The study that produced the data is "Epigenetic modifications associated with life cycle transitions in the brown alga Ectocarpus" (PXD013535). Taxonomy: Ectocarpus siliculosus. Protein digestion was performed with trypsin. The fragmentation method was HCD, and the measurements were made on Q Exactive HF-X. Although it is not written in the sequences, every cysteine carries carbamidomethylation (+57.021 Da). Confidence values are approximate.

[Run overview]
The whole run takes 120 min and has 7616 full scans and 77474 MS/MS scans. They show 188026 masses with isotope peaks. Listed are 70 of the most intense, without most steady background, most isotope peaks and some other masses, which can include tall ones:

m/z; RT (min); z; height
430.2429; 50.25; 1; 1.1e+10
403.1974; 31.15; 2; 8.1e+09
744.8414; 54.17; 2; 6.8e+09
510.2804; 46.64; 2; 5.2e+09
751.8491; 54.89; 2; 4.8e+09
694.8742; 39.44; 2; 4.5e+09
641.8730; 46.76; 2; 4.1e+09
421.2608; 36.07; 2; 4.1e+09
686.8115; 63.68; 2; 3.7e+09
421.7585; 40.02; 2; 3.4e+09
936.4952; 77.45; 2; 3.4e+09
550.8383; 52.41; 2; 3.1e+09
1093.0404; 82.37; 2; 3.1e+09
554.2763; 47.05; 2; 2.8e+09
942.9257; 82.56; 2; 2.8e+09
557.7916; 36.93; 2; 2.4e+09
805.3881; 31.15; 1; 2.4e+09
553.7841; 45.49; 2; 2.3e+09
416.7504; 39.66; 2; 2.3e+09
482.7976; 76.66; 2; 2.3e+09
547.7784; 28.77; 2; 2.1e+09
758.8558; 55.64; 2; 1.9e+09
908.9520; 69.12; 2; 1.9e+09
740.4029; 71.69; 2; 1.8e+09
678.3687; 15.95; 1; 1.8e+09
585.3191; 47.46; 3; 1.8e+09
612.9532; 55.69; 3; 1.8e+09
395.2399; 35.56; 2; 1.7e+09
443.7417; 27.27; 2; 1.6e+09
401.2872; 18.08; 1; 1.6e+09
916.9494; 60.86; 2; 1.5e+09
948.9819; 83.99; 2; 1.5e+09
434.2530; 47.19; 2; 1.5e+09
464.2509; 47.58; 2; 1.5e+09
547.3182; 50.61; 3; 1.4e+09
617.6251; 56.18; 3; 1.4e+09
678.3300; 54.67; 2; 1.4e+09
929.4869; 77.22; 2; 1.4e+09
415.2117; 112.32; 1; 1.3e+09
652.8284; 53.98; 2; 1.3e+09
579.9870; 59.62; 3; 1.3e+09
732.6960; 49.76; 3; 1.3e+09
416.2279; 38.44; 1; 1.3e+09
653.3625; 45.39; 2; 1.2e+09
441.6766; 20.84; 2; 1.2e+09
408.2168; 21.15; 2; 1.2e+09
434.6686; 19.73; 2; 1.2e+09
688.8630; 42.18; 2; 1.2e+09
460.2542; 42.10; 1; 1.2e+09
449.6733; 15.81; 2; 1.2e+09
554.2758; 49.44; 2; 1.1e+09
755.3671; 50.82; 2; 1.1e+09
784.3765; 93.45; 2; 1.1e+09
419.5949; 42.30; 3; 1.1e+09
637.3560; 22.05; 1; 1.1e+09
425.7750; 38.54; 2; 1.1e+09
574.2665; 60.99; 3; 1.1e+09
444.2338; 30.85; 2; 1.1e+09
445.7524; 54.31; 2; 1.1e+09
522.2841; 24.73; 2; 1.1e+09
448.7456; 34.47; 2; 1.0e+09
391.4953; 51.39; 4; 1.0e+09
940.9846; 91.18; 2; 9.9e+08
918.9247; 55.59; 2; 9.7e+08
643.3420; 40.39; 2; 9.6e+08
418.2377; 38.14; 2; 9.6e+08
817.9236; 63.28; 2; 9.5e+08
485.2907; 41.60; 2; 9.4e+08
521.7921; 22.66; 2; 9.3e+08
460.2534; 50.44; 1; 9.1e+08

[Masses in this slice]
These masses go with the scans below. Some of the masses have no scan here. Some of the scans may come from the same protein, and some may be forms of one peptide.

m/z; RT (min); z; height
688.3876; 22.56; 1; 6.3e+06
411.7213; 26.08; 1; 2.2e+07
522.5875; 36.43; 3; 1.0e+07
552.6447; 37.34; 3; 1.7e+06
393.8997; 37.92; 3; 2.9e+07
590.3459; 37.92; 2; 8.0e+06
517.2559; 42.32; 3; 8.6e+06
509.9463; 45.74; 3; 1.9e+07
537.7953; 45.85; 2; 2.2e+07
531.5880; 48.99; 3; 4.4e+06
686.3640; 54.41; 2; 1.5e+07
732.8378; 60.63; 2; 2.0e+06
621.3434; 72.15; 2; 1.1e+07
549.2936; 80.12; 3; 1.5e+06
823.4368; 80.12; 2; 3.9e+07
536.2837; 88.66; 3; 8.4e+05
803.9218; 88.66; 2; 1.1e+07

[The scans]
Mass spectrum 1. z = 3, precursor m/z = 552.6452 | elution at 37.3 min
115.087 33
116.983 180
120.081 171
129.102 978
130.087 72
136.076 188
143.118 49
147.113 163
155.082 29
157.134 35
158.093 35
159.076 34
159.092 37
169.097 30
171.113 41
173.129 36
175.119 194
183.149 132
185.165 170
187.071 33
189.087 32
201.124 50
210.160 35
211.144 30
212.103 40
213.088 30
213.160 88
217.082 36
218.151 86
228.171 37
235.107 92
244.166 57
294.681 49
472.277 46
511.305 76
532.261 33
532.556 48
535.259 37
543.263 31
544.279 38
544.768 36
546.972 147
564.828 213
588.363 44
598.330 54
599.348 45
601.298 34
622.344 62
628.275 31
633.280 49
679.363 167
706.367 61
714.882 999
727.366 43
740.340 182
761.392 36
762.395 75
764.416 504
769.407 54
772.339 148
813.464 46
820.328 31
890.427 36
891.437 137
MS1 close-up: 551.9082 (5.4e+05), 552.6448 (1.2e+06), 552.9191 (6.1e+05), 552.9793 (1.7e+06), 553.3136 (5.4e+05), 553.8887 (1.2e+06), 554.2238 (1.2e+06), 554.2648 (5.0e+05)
Peaks accounted for:
175.119	y1 +R
588.363	y5
294.681	y5^2
564.828	y10^2
622.344	y11^2 +D
679.363	y12^2 +N
714.882	y13^2 +A
764.416	y14^2 +V
228.171	b2 +KV
727.366	b7
158.093	y1-NH3
813.464	y7-NH3
706.367	y13-NH3^2
210.160	b2-H2O
211.144	b2-NH3
546.972	precursor-NH3^3
Putative peptide: KVANDQAVLESIGRR
Reliability: confident
Other possibilities: none close
Source protein: Thylakoid lumen 15.0 kDa protein (oec?, D8LD75)

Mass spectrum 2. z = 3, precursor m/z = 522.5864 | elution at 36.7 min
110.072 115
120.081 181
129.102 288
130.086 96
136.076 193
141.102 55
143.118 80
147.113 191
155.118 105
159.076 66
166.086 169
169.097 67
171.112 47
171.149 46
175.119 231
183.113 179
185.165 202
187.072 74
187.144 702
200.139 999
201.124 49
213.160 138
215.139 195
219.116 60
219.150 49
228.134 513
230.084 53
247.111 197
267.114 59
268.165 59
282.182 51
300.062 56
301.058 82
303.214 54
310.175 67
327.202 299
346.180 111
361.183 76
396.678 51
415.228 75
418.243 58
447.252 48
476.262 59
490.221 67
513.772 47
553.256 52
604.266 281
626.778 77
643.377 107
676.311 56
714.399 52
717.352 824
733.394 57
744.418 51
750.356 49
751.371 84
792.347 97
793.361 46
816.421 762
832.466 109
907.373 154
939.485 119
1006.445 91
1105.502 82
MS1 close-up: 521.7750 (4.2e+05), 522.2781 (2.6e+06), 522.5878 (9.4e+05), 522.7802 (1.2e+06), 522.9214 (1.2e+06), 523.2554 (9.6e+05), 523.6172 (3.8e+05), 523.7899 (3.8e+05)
Peaks accounted for:
147.113	y1 +K
303.214	y2 +R
418.243	y3 +D
792.347	y7
396.678	y7^2
907.373	y8 +D
1006.445	y9 +V
1105.502	y10 +V
553.256	y10^2
626.778	y11^2 +M(ox)
676.311	y12^2 +V
215.139	b2 +TI
129.102	y1-H2O
130.086	y1-NH3
187.144	a2
Putative peptide: TIVM(ox)VVDSGDDDRK
Reliability: confident
Other possibilities: none close
Source protein: Thylakoid lumen 15.0 kDa protein (oec?, D8LD75)

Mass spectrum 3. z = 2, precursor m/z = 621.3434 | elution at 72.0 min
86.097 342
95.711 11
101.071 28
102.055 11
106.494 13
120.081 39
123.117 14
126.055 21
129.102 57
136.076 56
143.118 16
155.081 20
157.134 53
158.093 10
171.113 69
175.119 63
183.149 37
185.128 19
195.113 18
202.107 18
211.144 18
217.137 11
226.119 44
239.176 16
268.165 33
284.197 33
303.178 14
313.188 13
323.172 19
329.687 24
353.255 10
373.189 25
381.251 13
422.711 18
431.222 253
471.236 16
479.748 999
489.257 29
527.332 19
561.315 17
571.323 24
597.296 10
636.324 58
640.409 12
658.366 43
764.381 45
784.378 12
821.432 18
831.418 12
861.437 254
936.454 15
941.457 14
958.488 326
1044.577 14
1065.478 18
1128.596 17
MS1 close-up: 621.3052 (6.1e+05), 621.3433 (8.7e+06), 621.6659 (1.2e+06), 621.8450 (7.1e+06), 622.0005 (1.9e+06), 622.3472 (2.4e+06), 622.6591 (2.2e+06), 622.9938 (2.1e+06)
Peaks accounted for:
175.119	y1 +R
303.178	y2 +Q
489.257	y3 +W
636.324	y4 +F
764.381	y5 +Q
861.437	y6 +P
431.222	y6^2
958.488	y7 +P
479.748	y7^2
1128.596	y9 +GL
171.113	b2 +LG
284.197	b3 +L
381.251	b4 +P
158.093	y1-NH3
422.711	y6-NH3^2
941.457	y7-NH3
471.236	y7-NH3^2
143.118	a2
353.255	a4
183.149	int(LP-CO)
195.113	int(PP)
211.144	int(LP)
226.119	int(PQ)
268.165	int(GLP)
323.172	int(PPQ)
373.189	int(PQF)
784.378	int(PPQFWQ)
86.097	immonium L/I
101.071	immonium Q
120.081	immonium F
Putative peptide: LGLPPQFWQR
Reliability: confident
Other possibilities: none close
Source protein: Thylakoid lumen 15.0 kDa protein (oec?, D8LD75)
Further peaks fit a co-eluting peptide: ALQMLLKEDYPTVWR, charge 3, m/z 621.67; its peaks: b2 185.128, b3 313.188, y4 561.315, y5 658.366, y6 821.432, y7 936.454

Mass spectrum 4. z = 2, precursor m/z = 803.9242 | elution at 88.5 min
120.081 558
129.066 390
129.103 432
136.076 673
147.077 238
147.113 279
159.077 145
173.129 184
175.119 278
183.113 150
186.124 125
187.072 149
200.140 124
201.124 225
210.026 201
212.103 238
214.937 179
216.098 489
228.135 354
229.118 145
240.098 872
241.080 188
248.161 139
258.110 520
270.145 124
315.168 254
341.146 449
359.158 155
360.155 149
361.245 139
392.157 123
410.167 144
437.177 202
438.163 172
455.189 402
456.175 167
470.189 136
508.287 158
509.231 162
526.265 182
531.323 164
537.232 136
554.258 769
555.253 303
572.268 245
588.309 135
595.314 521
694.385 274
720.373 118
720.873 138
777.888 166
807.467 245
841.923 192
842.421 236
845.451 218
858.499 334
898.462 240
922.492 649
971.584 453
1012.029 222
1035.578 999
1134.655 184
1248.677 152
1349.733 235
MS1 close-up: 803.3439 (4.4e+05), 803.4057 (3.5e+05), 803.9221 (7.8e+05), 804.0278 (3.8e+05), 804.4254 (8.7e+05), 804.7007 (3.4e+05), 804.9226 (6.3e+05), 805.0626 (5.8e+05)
Peaks accounted for:
147.113	y1 +K
248.161	y2 +T
361.245	y3 +L
508.287	y4 +M(ox)
595.314	y5 +S
694.385	y6 +V
807.467	y7 +L
922.492	y8 +D
1035.578	y9 +I
1134.655	y10 +V
1248.677	y11 +N
1349.733	y12 +T
258.110	b2 +EQ
359.158	b3 +T
572.268	b5 +NV
129.103	y1-H2O
858.499	y8-CH4SO
971.584	y9-CH4SO
240.098	b2-H2O
241.080	b2-NH3
341.146	b3-H2O
455.189	b4-H2O
456.175	b4-NH3
554.258	b5-H2O
201.124	int(ID-CO)
216.098	int(TN)
229.118	int(ID)
315.168	int(TNV)
Putative peptide: EQTNVIDLVSM(ox)LTK
Reliability: confident
Other possibilities: none close
Source protein: Thylakoid lumen 15.0 kDa protein (oec?, D8LD75)

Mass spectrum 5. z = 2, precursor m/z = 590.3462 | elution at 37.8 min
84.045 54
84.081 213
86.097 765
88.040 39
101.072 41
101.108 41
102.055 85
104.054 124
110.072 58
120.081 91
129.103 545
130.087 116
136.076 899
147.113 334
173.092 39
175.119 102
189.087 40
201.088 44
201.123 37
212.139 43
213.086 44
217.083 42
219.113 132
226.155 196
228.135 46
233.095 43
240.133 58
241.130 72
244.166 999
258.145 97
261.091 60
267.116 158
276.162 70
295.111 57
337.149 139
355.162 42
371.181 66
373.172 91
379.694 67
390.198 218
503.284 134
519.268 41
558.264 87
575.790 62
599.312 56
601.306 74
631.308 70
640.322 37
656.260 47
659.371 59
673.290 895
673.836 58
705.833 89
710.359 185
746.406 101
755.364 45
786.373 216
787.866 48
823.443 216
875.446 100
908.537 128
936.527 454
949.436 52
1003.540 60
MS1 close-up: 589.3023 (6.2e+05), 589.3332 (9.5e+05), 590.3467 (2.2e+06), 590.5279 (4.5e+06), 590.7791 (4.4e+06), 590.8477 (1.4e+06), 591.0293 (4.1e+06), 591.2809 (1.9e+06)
Peaks accounted for:
147.113	y1 +K
244.166	y2 +P
228.135	b3 +AGV
710.359	b7
823.443	b8 +L
936.527	b9 +L
129.103	y1-H2O
130.087	y1-NH3
226.155	y2-H2O
241.130	b5-NH3^2
101.072	a2
908.537	a9
84.081	immonium K-NH3
86.097	immonium L/I
88.040	immonium D
101.108	immonium K
Putative peptide: AGVNRPDLLPK
Reliability: confident
Other possibilities: none close
Source protein: Thylakoid lumen 15.0 kDa protein (oec?, D8LD75)
Further peaks fit a co-eluting peptide: TREGNDLYMEM(ox)KESGVINEK, charge 4, m/z 590.53; its peaks: y3 390.198, y4 503.284, b5 558.264, y6 659.371, b6 673.290, y7 746.406, b7 786.373, y8 875.446, b8 949.436, y9 1003.540

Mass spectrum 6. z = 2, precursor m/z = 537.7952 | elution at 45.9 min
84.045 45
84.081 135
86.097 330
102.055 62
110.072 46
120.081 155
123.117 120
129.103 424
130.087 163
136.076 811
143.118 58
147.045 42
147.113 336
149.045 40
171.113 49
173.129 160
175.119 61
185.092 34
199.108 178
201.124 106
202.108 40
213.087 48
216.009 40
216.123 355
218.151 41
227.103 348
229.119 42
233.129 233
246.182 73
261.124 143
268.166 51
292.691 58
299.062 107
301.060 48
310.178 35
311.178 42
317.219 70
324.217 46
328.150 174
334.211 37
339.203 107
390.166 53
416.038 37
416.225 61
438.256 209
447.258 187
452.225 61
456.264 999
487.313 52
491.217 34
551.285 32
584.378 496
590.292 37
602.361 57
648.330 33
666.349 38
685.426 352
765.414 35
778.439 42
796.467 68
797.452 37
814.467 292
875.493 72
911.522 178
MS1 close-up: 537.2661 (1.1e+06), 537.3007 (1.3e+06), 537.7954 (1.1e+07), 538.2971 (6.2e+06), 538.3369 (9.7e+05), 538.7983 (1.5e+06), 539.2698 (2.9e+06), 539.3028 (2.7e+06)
Peaks accounted for:
147.113	y1 +K
246.182	y2 +V
317.219	y3 +A
584.378	y6 +PGL
292.691	y6^2
685.426	y7 +T
814.467	y8 +E
911.522	y9 +P
456.264	y9^2
261.124	b2 +YP
390.166	b3 +E
491.217	b4 +T
129.103	y1-H2O
130.087	y1-NH3
334.211	y7-H2O^2
447.258	y9-H2O^2
233.129	a2
143.118	int(GL-CO)
171.113	int(GL)
199.108	int(TP)
227.103	int(PE)
268.166	int(PGL)
328.150	int(PET)
339.203	int(PGLA)
84.045	immonium E-H2O
84.081	immonium K-NH3
86.097	immonium L/I
102.055	immonium E
136.076	immonium Y
Putative peptide: YPETPGLAVK
Reliability: confident
Other possibilities: none close
Source protein: Thylakoid lumen 15.0 kDa protein (oec?, D8LD75)

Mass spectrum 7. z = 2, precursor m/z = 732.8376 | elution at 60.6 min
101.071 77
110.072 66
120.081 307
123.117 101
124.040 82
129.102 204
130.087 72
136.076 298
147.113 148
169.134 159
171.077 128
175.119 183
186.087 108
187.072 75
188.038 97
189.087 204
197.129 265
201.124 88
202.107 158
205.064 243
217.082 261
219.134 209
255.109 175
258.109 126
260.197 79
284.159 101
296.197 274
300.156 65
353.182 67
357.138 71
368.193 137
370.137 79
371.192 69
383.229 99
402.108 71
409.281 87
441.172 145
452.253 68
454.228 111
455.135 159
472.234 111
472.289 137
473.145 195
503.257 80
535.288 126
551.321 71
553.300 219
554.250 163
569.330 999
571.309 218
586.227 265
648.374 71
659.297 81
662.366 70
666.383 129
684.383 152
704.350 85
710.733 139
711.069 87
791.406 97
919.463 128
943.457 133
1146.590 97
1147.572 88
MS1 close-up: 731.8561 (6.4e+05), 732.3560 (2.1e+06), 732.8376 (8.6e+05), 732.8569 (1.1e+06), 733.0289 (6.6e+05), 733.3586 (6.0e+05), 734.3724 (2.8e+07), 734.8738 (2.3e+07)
Peaks accounted for:
147.113	y1 +K
260.197	y2 +L
569.330	y5 +PPD
943.457	y8 +CVD
472.234	y8^2
217.082	b2 +SE
129.102	y1-H2O
130.087	y1-NH3
551.321	y5-H2O
357.138	b4-H2O
189.087	a2
120.081	immonium F
Putative peptide: SETGFCVDPPDLK
Reliability: fairly confident
Other possibilities: none close
Source protein: Thylakoid lumen 15.0 kDa protein (oec?, D8LD75)

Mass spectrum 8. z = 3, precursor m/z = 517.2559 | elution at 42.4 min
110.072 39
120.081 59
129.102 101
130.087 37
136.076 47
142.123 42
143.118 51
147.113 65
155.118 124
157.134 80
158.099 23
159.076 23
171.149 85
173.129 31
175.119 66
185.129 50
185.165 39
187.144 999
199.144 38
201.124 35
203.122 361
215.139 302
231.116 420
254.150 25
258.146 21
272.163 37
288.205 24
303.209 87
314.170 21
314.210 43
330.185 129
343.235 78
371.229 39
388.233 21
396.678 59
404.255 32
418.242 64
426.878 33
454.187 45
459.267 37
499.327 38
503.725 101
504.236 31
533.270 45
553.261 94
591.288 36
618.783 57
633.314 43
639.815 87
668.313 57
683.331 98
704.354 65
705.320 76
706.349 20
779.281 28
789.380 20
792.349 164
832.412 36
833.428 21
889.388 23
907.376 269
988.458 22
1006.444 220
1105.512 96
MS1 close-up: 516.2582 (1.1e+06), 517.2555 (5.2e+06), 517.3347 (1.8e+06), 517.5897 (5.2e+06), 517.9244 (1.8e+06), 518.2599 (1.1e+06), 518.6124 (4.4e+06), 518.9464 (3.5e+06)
Against scan 2, this peptide measures about 15.99 Da lighter. Recurring here: that scan's y2, y3, y7, y7^2, y8, y9, y10 and y10^2. Shifted by that mass, divided by the ion's charge: scan 2's y11^2 to 618.783, y12^2 to 668.313.
Peaks accounted for:
147.113	y1 +K
303.209	y2 +R
418.242	y3 +D
533.270	y4 +D
705.320	y6 +GD
792.349	y7 +S
396.678	y7^2
907.376	y8 +D
454.187	y8^2
1006.444	y9 +V
503.725	y9^2
1105.512	y10 +V
553.261	y10^2
618.783	y11^2 +M
668.313	y12^2 +V
215.139	b2 +TI
314.210	b3 +V
129.102	y1-H2O
130.087	y1-NH3
187.144	a2
171.149	int(VV-CO)
199.144	int(VV)
203.122	int(VM-CO)
231.116	int(VM)
314.170	int(VVD)
330.185	int(VMV)
Putative peptide: TIVMVVDSGDDDRK
Reliability: confident
Other possibilities: none close
Source protein: Thylakoid lumen 15.0 kDa protein (oec?, D8LD75)

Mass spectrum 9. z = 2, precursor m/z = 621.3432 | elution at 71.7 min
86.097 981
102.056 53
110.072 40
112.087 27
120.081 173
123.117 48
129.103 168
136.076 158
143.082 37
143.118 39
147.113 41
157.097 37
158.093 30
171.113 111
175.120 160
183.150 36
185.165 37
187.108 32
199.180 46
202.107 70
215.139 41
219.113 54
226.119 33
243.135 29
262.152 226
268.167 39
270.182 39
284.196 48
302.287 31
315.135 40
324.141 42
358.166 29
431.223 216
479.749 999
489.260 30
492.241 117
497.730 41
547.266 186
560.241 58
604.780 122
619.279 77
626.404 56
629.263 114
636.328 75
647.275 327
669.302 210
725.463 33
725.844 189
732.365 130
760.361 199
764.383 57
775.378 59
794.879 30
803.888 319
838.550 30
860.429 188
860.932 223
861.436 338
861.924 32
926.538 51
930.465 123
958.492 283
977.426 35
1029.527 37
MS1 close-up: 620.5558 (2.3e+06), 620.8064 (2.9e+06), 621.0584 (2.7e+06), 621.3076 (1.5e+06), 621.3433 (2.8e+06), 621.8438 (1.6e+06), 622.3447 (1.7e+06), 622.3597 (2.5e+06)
Same precursor as scan 3 and at about the same time. Recurring here: that scan's y1, y3, y4, y5, y6, y6^2, y7 and y7^2.
Peaks accounted for:
175.120	y1 +R
489.260	y3 +WQ
636.328	y4 +F
764.383	y5 +Q
861.436	y6 +P
431.223	y6^2
958.492	y7 +P
479.749	y7^2
171.113	b2 +LG
284.196	b3 +L
158.093	y1-NH3
143.118	a2
226.119	int(PQ)
268.167	int(GLP)
86.097	immonium L/I
112.087	immonium R-NH3
120.081	immonium F
Putative peptide: LGLPPQFWQR
Reliability: confident
Other possibilities: none close
Source protein: Thylakoid lumen 15.0 kDa protein (oec?, D8LD75)

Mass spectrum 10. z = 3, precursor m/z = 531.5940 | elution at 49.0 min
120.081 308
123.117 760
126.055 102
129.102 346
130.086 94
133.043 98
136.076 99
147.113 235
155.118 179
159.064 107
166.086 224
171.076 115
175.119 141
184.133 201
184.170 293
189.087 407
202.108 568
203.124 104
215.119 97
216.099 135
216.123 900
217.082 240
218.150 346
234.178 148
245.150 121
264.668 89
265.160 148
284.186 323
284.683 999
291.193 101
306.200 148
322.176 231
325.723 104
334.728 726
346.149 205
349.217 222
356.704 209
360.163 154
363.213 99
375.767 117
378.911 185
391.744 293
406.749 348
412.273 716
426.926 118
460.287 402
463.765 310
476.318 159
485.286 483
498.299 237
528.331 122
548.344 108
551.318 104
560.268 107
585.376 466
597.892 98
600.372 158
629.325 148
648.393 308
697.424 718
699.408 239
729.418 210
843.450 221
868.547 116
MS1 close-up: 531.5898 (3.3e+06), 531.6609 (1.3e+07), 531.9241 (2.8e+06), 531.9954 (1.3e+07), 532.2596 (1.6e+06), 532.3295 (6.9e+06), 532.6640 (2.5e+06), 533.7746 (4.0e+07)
Against scan 7, the neutral mass is about 128.10 Da heavier. The peaks in common include scan 7's b2 and y1. Moved by the same mass: that scan's y5 to 697.424 (y6 here).
Peaks accounted for:
147.113	y1 +K
600.372	y5
697.424	y6 +P
349.217	y6^2
217.082	b2 +SE
129.102	y1-H2O
130.086	y1-NH3
629.325	y11-H2O^2
189.087	a2
120.081	immonium F
133.043	immonium C(cam)
Putative peptide: SETGFCVDPPDLKK
Reliability: fairly confident
Other possibilities: none close
Source protein: Thylakoid lumen 15.0 kDa protein (oec?, D8LD75)

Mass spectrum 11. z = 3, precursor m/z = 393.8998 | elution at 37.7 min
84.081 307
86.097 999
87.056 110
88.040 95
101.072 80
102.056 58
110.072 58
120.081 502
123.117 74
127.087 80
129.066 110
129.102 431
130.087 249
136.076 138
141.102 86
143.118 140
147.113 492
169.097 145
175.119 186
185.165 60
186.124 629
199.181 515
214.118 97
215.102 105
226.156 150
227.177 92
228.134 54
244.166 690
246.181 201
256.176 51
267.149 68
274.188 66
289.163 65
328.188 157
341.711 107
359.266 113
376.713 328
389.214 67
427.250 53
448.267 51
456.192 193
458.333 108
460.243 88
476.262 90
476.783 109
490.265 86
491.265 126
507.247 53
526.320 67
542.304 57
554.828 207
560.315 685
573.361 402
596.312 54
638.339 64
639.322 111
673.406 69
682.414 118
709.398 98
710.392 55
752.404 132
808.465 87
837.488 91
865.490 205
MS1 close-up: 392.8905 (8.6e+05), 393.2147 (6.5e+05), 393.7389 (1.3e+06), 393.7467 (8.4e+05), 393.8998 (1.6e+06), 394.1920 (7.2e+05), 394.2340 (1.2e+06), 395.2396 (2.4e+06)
Same neutral mass as scan 5, at another charge and at about the same time. Shared peaks include that scan's b3, y1 and y2.
Peaks accounted for:
147.113	y1 +K
244.166	y2 +P
682.414	y6
341.711	y6^2
476.783	y8^2 +NR
526.320	y9^2 +V
554.828	y10^2 +G
129.066	b2 +AG
228.134	b3 +V
129.102	y1-H2O
130.087	y1-NH3
226.156	y2-H2O
289.163	b6-H2O^2
101.072	a2
84.081	immonium K-NH3
86.097	immonium L/I
87.056	immonium N
88.040	immonium D
Putative peptide: AGVNRPDLLPK
Reliability: confident
Other possibilities: none close
Source protein: Thylakoid lumen 15.0 kDa protein (oec?, D8LD75)

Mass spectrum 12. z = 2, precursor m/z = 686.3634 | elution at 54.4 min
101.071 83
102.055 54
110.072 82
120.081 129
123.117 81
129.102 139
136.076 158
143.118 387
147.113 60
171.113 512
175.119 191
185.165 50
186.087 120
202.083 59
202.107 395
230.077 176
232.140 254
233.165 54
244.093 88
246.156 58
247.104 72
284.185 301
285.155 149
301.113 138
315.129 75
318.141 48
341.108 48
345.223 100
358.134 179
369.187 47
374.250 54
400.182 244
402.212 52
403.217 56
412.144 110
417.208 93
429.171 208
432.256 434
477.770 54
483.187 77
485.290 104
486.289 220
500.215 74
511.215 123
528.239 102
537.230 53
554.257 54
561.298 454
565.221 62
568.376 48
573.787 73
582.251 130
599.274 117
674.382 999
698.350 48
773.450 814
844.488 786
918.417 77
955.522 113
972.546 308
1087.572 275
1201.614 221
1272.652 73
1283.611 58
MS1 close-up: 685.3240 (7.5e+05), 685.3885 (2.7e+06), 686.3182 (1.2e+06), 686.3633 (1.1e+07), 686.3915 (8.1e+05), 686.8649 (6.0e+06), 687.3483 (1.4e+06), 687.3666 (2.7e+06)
Peaks accounted for:
175.119	y1 +R
232.140	y2 +G
345.223	y3 +I
432.256	y4 +S
561.298	y5 +E
674.382	y6 +L
773.450	y7 +V
844.488	y8 +A
972.546	y9 +Q
1087.572	y10 +D
1201.614	y11 +N
1272.652	y12 +A
171.113	b2 +VA
285.155	b3 +N
400.182	b4 +D
528.239	b5 +Q
599.274	b6 +A
698.350	b7 +V
955.522	y9-NH3
477.770	y9-H2O^2
511.215	b5-NH3
582.251	b6-NH3
143.118	a2
186.087	int(AN)
202.083	int(ND-CO)
230.077	int(ND)
244.093	int(DQ)
301.113	int(AND)
315.129	int(DQA)
358.134	int(NDQ)
429.171	int(ANDQ)
101.071	immonium Q
102.055	immonium E
Putative peptide: VANDQAVLESIGR
Reliability: confident
Other possibilities: none close
Source protein: Thylakoid lumen 15.0 kDa protein (oec?, D8LD75)

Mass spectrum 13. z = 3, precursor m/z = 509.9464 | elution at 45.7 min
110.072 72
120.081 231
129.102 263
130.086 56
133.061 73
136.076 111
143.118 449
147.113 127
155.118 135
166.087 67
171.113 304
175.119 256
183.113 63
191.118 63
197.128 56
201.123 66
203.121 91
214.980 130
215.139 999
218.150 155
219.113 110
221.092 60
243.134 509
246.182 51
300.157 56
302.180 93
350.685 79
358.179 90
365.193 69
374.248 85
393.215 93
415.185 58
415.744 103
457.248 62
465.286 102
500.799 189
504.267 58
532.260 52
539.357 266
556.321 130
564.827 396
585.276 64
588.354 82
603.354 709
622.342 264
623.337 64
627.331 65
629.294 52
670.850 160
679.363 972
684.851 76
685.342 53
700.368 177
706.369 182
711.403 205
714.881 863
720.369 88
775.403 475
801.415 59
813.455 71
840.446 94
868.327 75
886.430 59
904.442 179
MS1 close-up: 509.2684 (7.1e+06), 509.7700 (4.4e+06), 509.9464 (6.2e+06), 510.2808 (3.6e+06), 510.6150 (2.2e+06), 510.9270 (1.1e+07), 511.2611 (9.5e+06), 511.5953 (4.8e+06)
Compared with scan 1, the neutral mass is about 128.10 Da lighter. The peaks in common include that scan's y1, y5, y10^2, y11^2, y12^2 and y13^2.
Peaks accounted for:
175.119	y1 +R
588.354	y5
415.744	y7^2 +LE
500.799	y9^2 +AV
564.827	y10^2 +Q
622.342	y11^2 +D
679.363	y12^2 +N
714.881	y13^2 +A
171.113	b2 +VA
700.368	y6-NH3
813.455	y7-NH3
670.850	y12-NH3^2
706.369	y13-NH3^2
143.118	a2
504.267	precursor-NH3^3
183.113	int(SI-H2O)
201.123	int(SI)
Putative peptide: VANDQAVLESIGRR
Reliability: confident
Other possibilities: none close
Source protein: Thylakoid lumen 15.0 kDa protein (oec?, D8LD75)
Further peaks fit a co-eluting peptide: LEGDPLM(ox)VK, charge 2, m/z 509.27; its peaks: y1 147.113, b2 243.134, y2 246.182, b3 300.157, y3 393.215, b4 415.185, y5 603.354, y7 775.403, y8 904.442

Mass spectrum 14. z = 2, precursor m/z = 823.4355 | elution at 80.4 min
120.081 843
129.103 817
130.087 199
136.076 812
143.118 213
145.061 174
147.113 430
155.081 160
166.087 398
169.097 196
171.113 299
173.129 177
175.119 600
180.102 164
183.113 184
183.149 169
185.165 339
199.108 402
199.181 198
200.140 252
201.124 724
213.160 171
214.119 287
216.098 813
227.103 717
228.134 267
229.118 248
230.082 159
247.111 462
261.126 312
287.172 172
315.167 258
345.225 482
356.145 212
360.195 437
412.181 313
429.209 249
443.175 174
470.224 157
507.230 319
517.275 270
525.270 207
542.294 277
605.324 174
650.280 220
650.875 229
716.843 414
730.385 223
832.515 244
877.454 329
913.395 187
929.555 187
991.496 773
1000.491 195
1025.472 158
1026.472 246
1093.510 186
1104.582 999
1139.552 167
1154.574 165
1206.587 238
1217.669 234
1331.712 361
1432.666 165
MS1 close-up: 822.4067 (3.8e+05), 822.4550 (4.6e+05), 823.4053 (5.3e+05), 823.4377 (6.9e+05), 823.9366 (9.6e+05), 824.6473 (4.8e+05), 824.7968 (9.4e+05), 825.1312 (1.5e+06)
Peaks accounted for:
175.119	y1 +R
345.225	y3 +GL
517.275	y5 +GD
730.385	y7 +NV
877.454	y8 +F
991.496	y9 +N
1104.582	y10 +L
1217.669	y11 +I
1331.712	y12 +N
145.061	b2 +SG
216.098	b3 +A
315.167	b4 +V
429.209	b5 +N
542.294	b6 +I
412.181	b5-NH3
525.270	b6-NH3
287.172	a4
228.134	int(GAV)
120.081	immonium F
Putative peptide: SGAVNILNFNVGDGLR
Reliability: confident
Other possibilities: none close
Source protein: Thylakoid lumen 15.0 kDa protein (oec?, D8LD75)

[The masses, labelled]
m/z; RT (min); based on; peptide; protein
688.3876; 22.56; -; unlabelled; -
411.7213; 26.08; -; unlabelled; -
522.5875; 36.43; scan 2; TIVM(ox)VVDSGDDDRK; oec?
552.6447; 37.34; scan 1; KVANDQAVLESIGRR; oec?
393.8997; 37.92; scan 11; AGVNRPDLLPK; oec?
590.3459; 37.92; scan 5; AGVNRPDLLPK; oec?
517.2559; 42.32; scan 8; TIVMVVDSGDDDRK; oec?
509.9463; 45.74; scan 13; VANDQAVLESIGRR; oec?
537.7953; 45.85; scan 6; YPETPGLAVK; oec?
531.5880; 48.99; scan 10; SETGFCVDPPDLKK; oec?
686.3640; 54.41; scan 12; VANDQAVLESIGR; oec?
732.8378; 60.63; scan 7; SETGFCVDPPDLK; oec?
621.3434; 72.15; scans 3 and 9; LGLPPQFWQR; oec?
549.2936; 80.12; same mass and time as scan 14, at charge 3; SGAVNILNFNVGDGLR; oec?
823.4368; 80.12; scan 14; SGAVNILNFNVGDGLR; oec?
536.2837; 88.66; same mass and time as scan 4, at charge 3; EQTNVIDLVSM(ox)LTK; oec?
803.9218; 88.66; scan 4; EQTNVIDLVSM(ox)LTK; oec?

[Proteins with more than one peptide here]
- Scans 1, 2, 3, 4, 5, 6, 7, 8, 9, 10, 11, 12, 13 and 14: 11 peptides of Thylakoid lumen 15.0 kDa protein (oec?, D8LD75). These scans cover residues 100-124, 152-161, 170-209 and 242-269 of its 269 residues.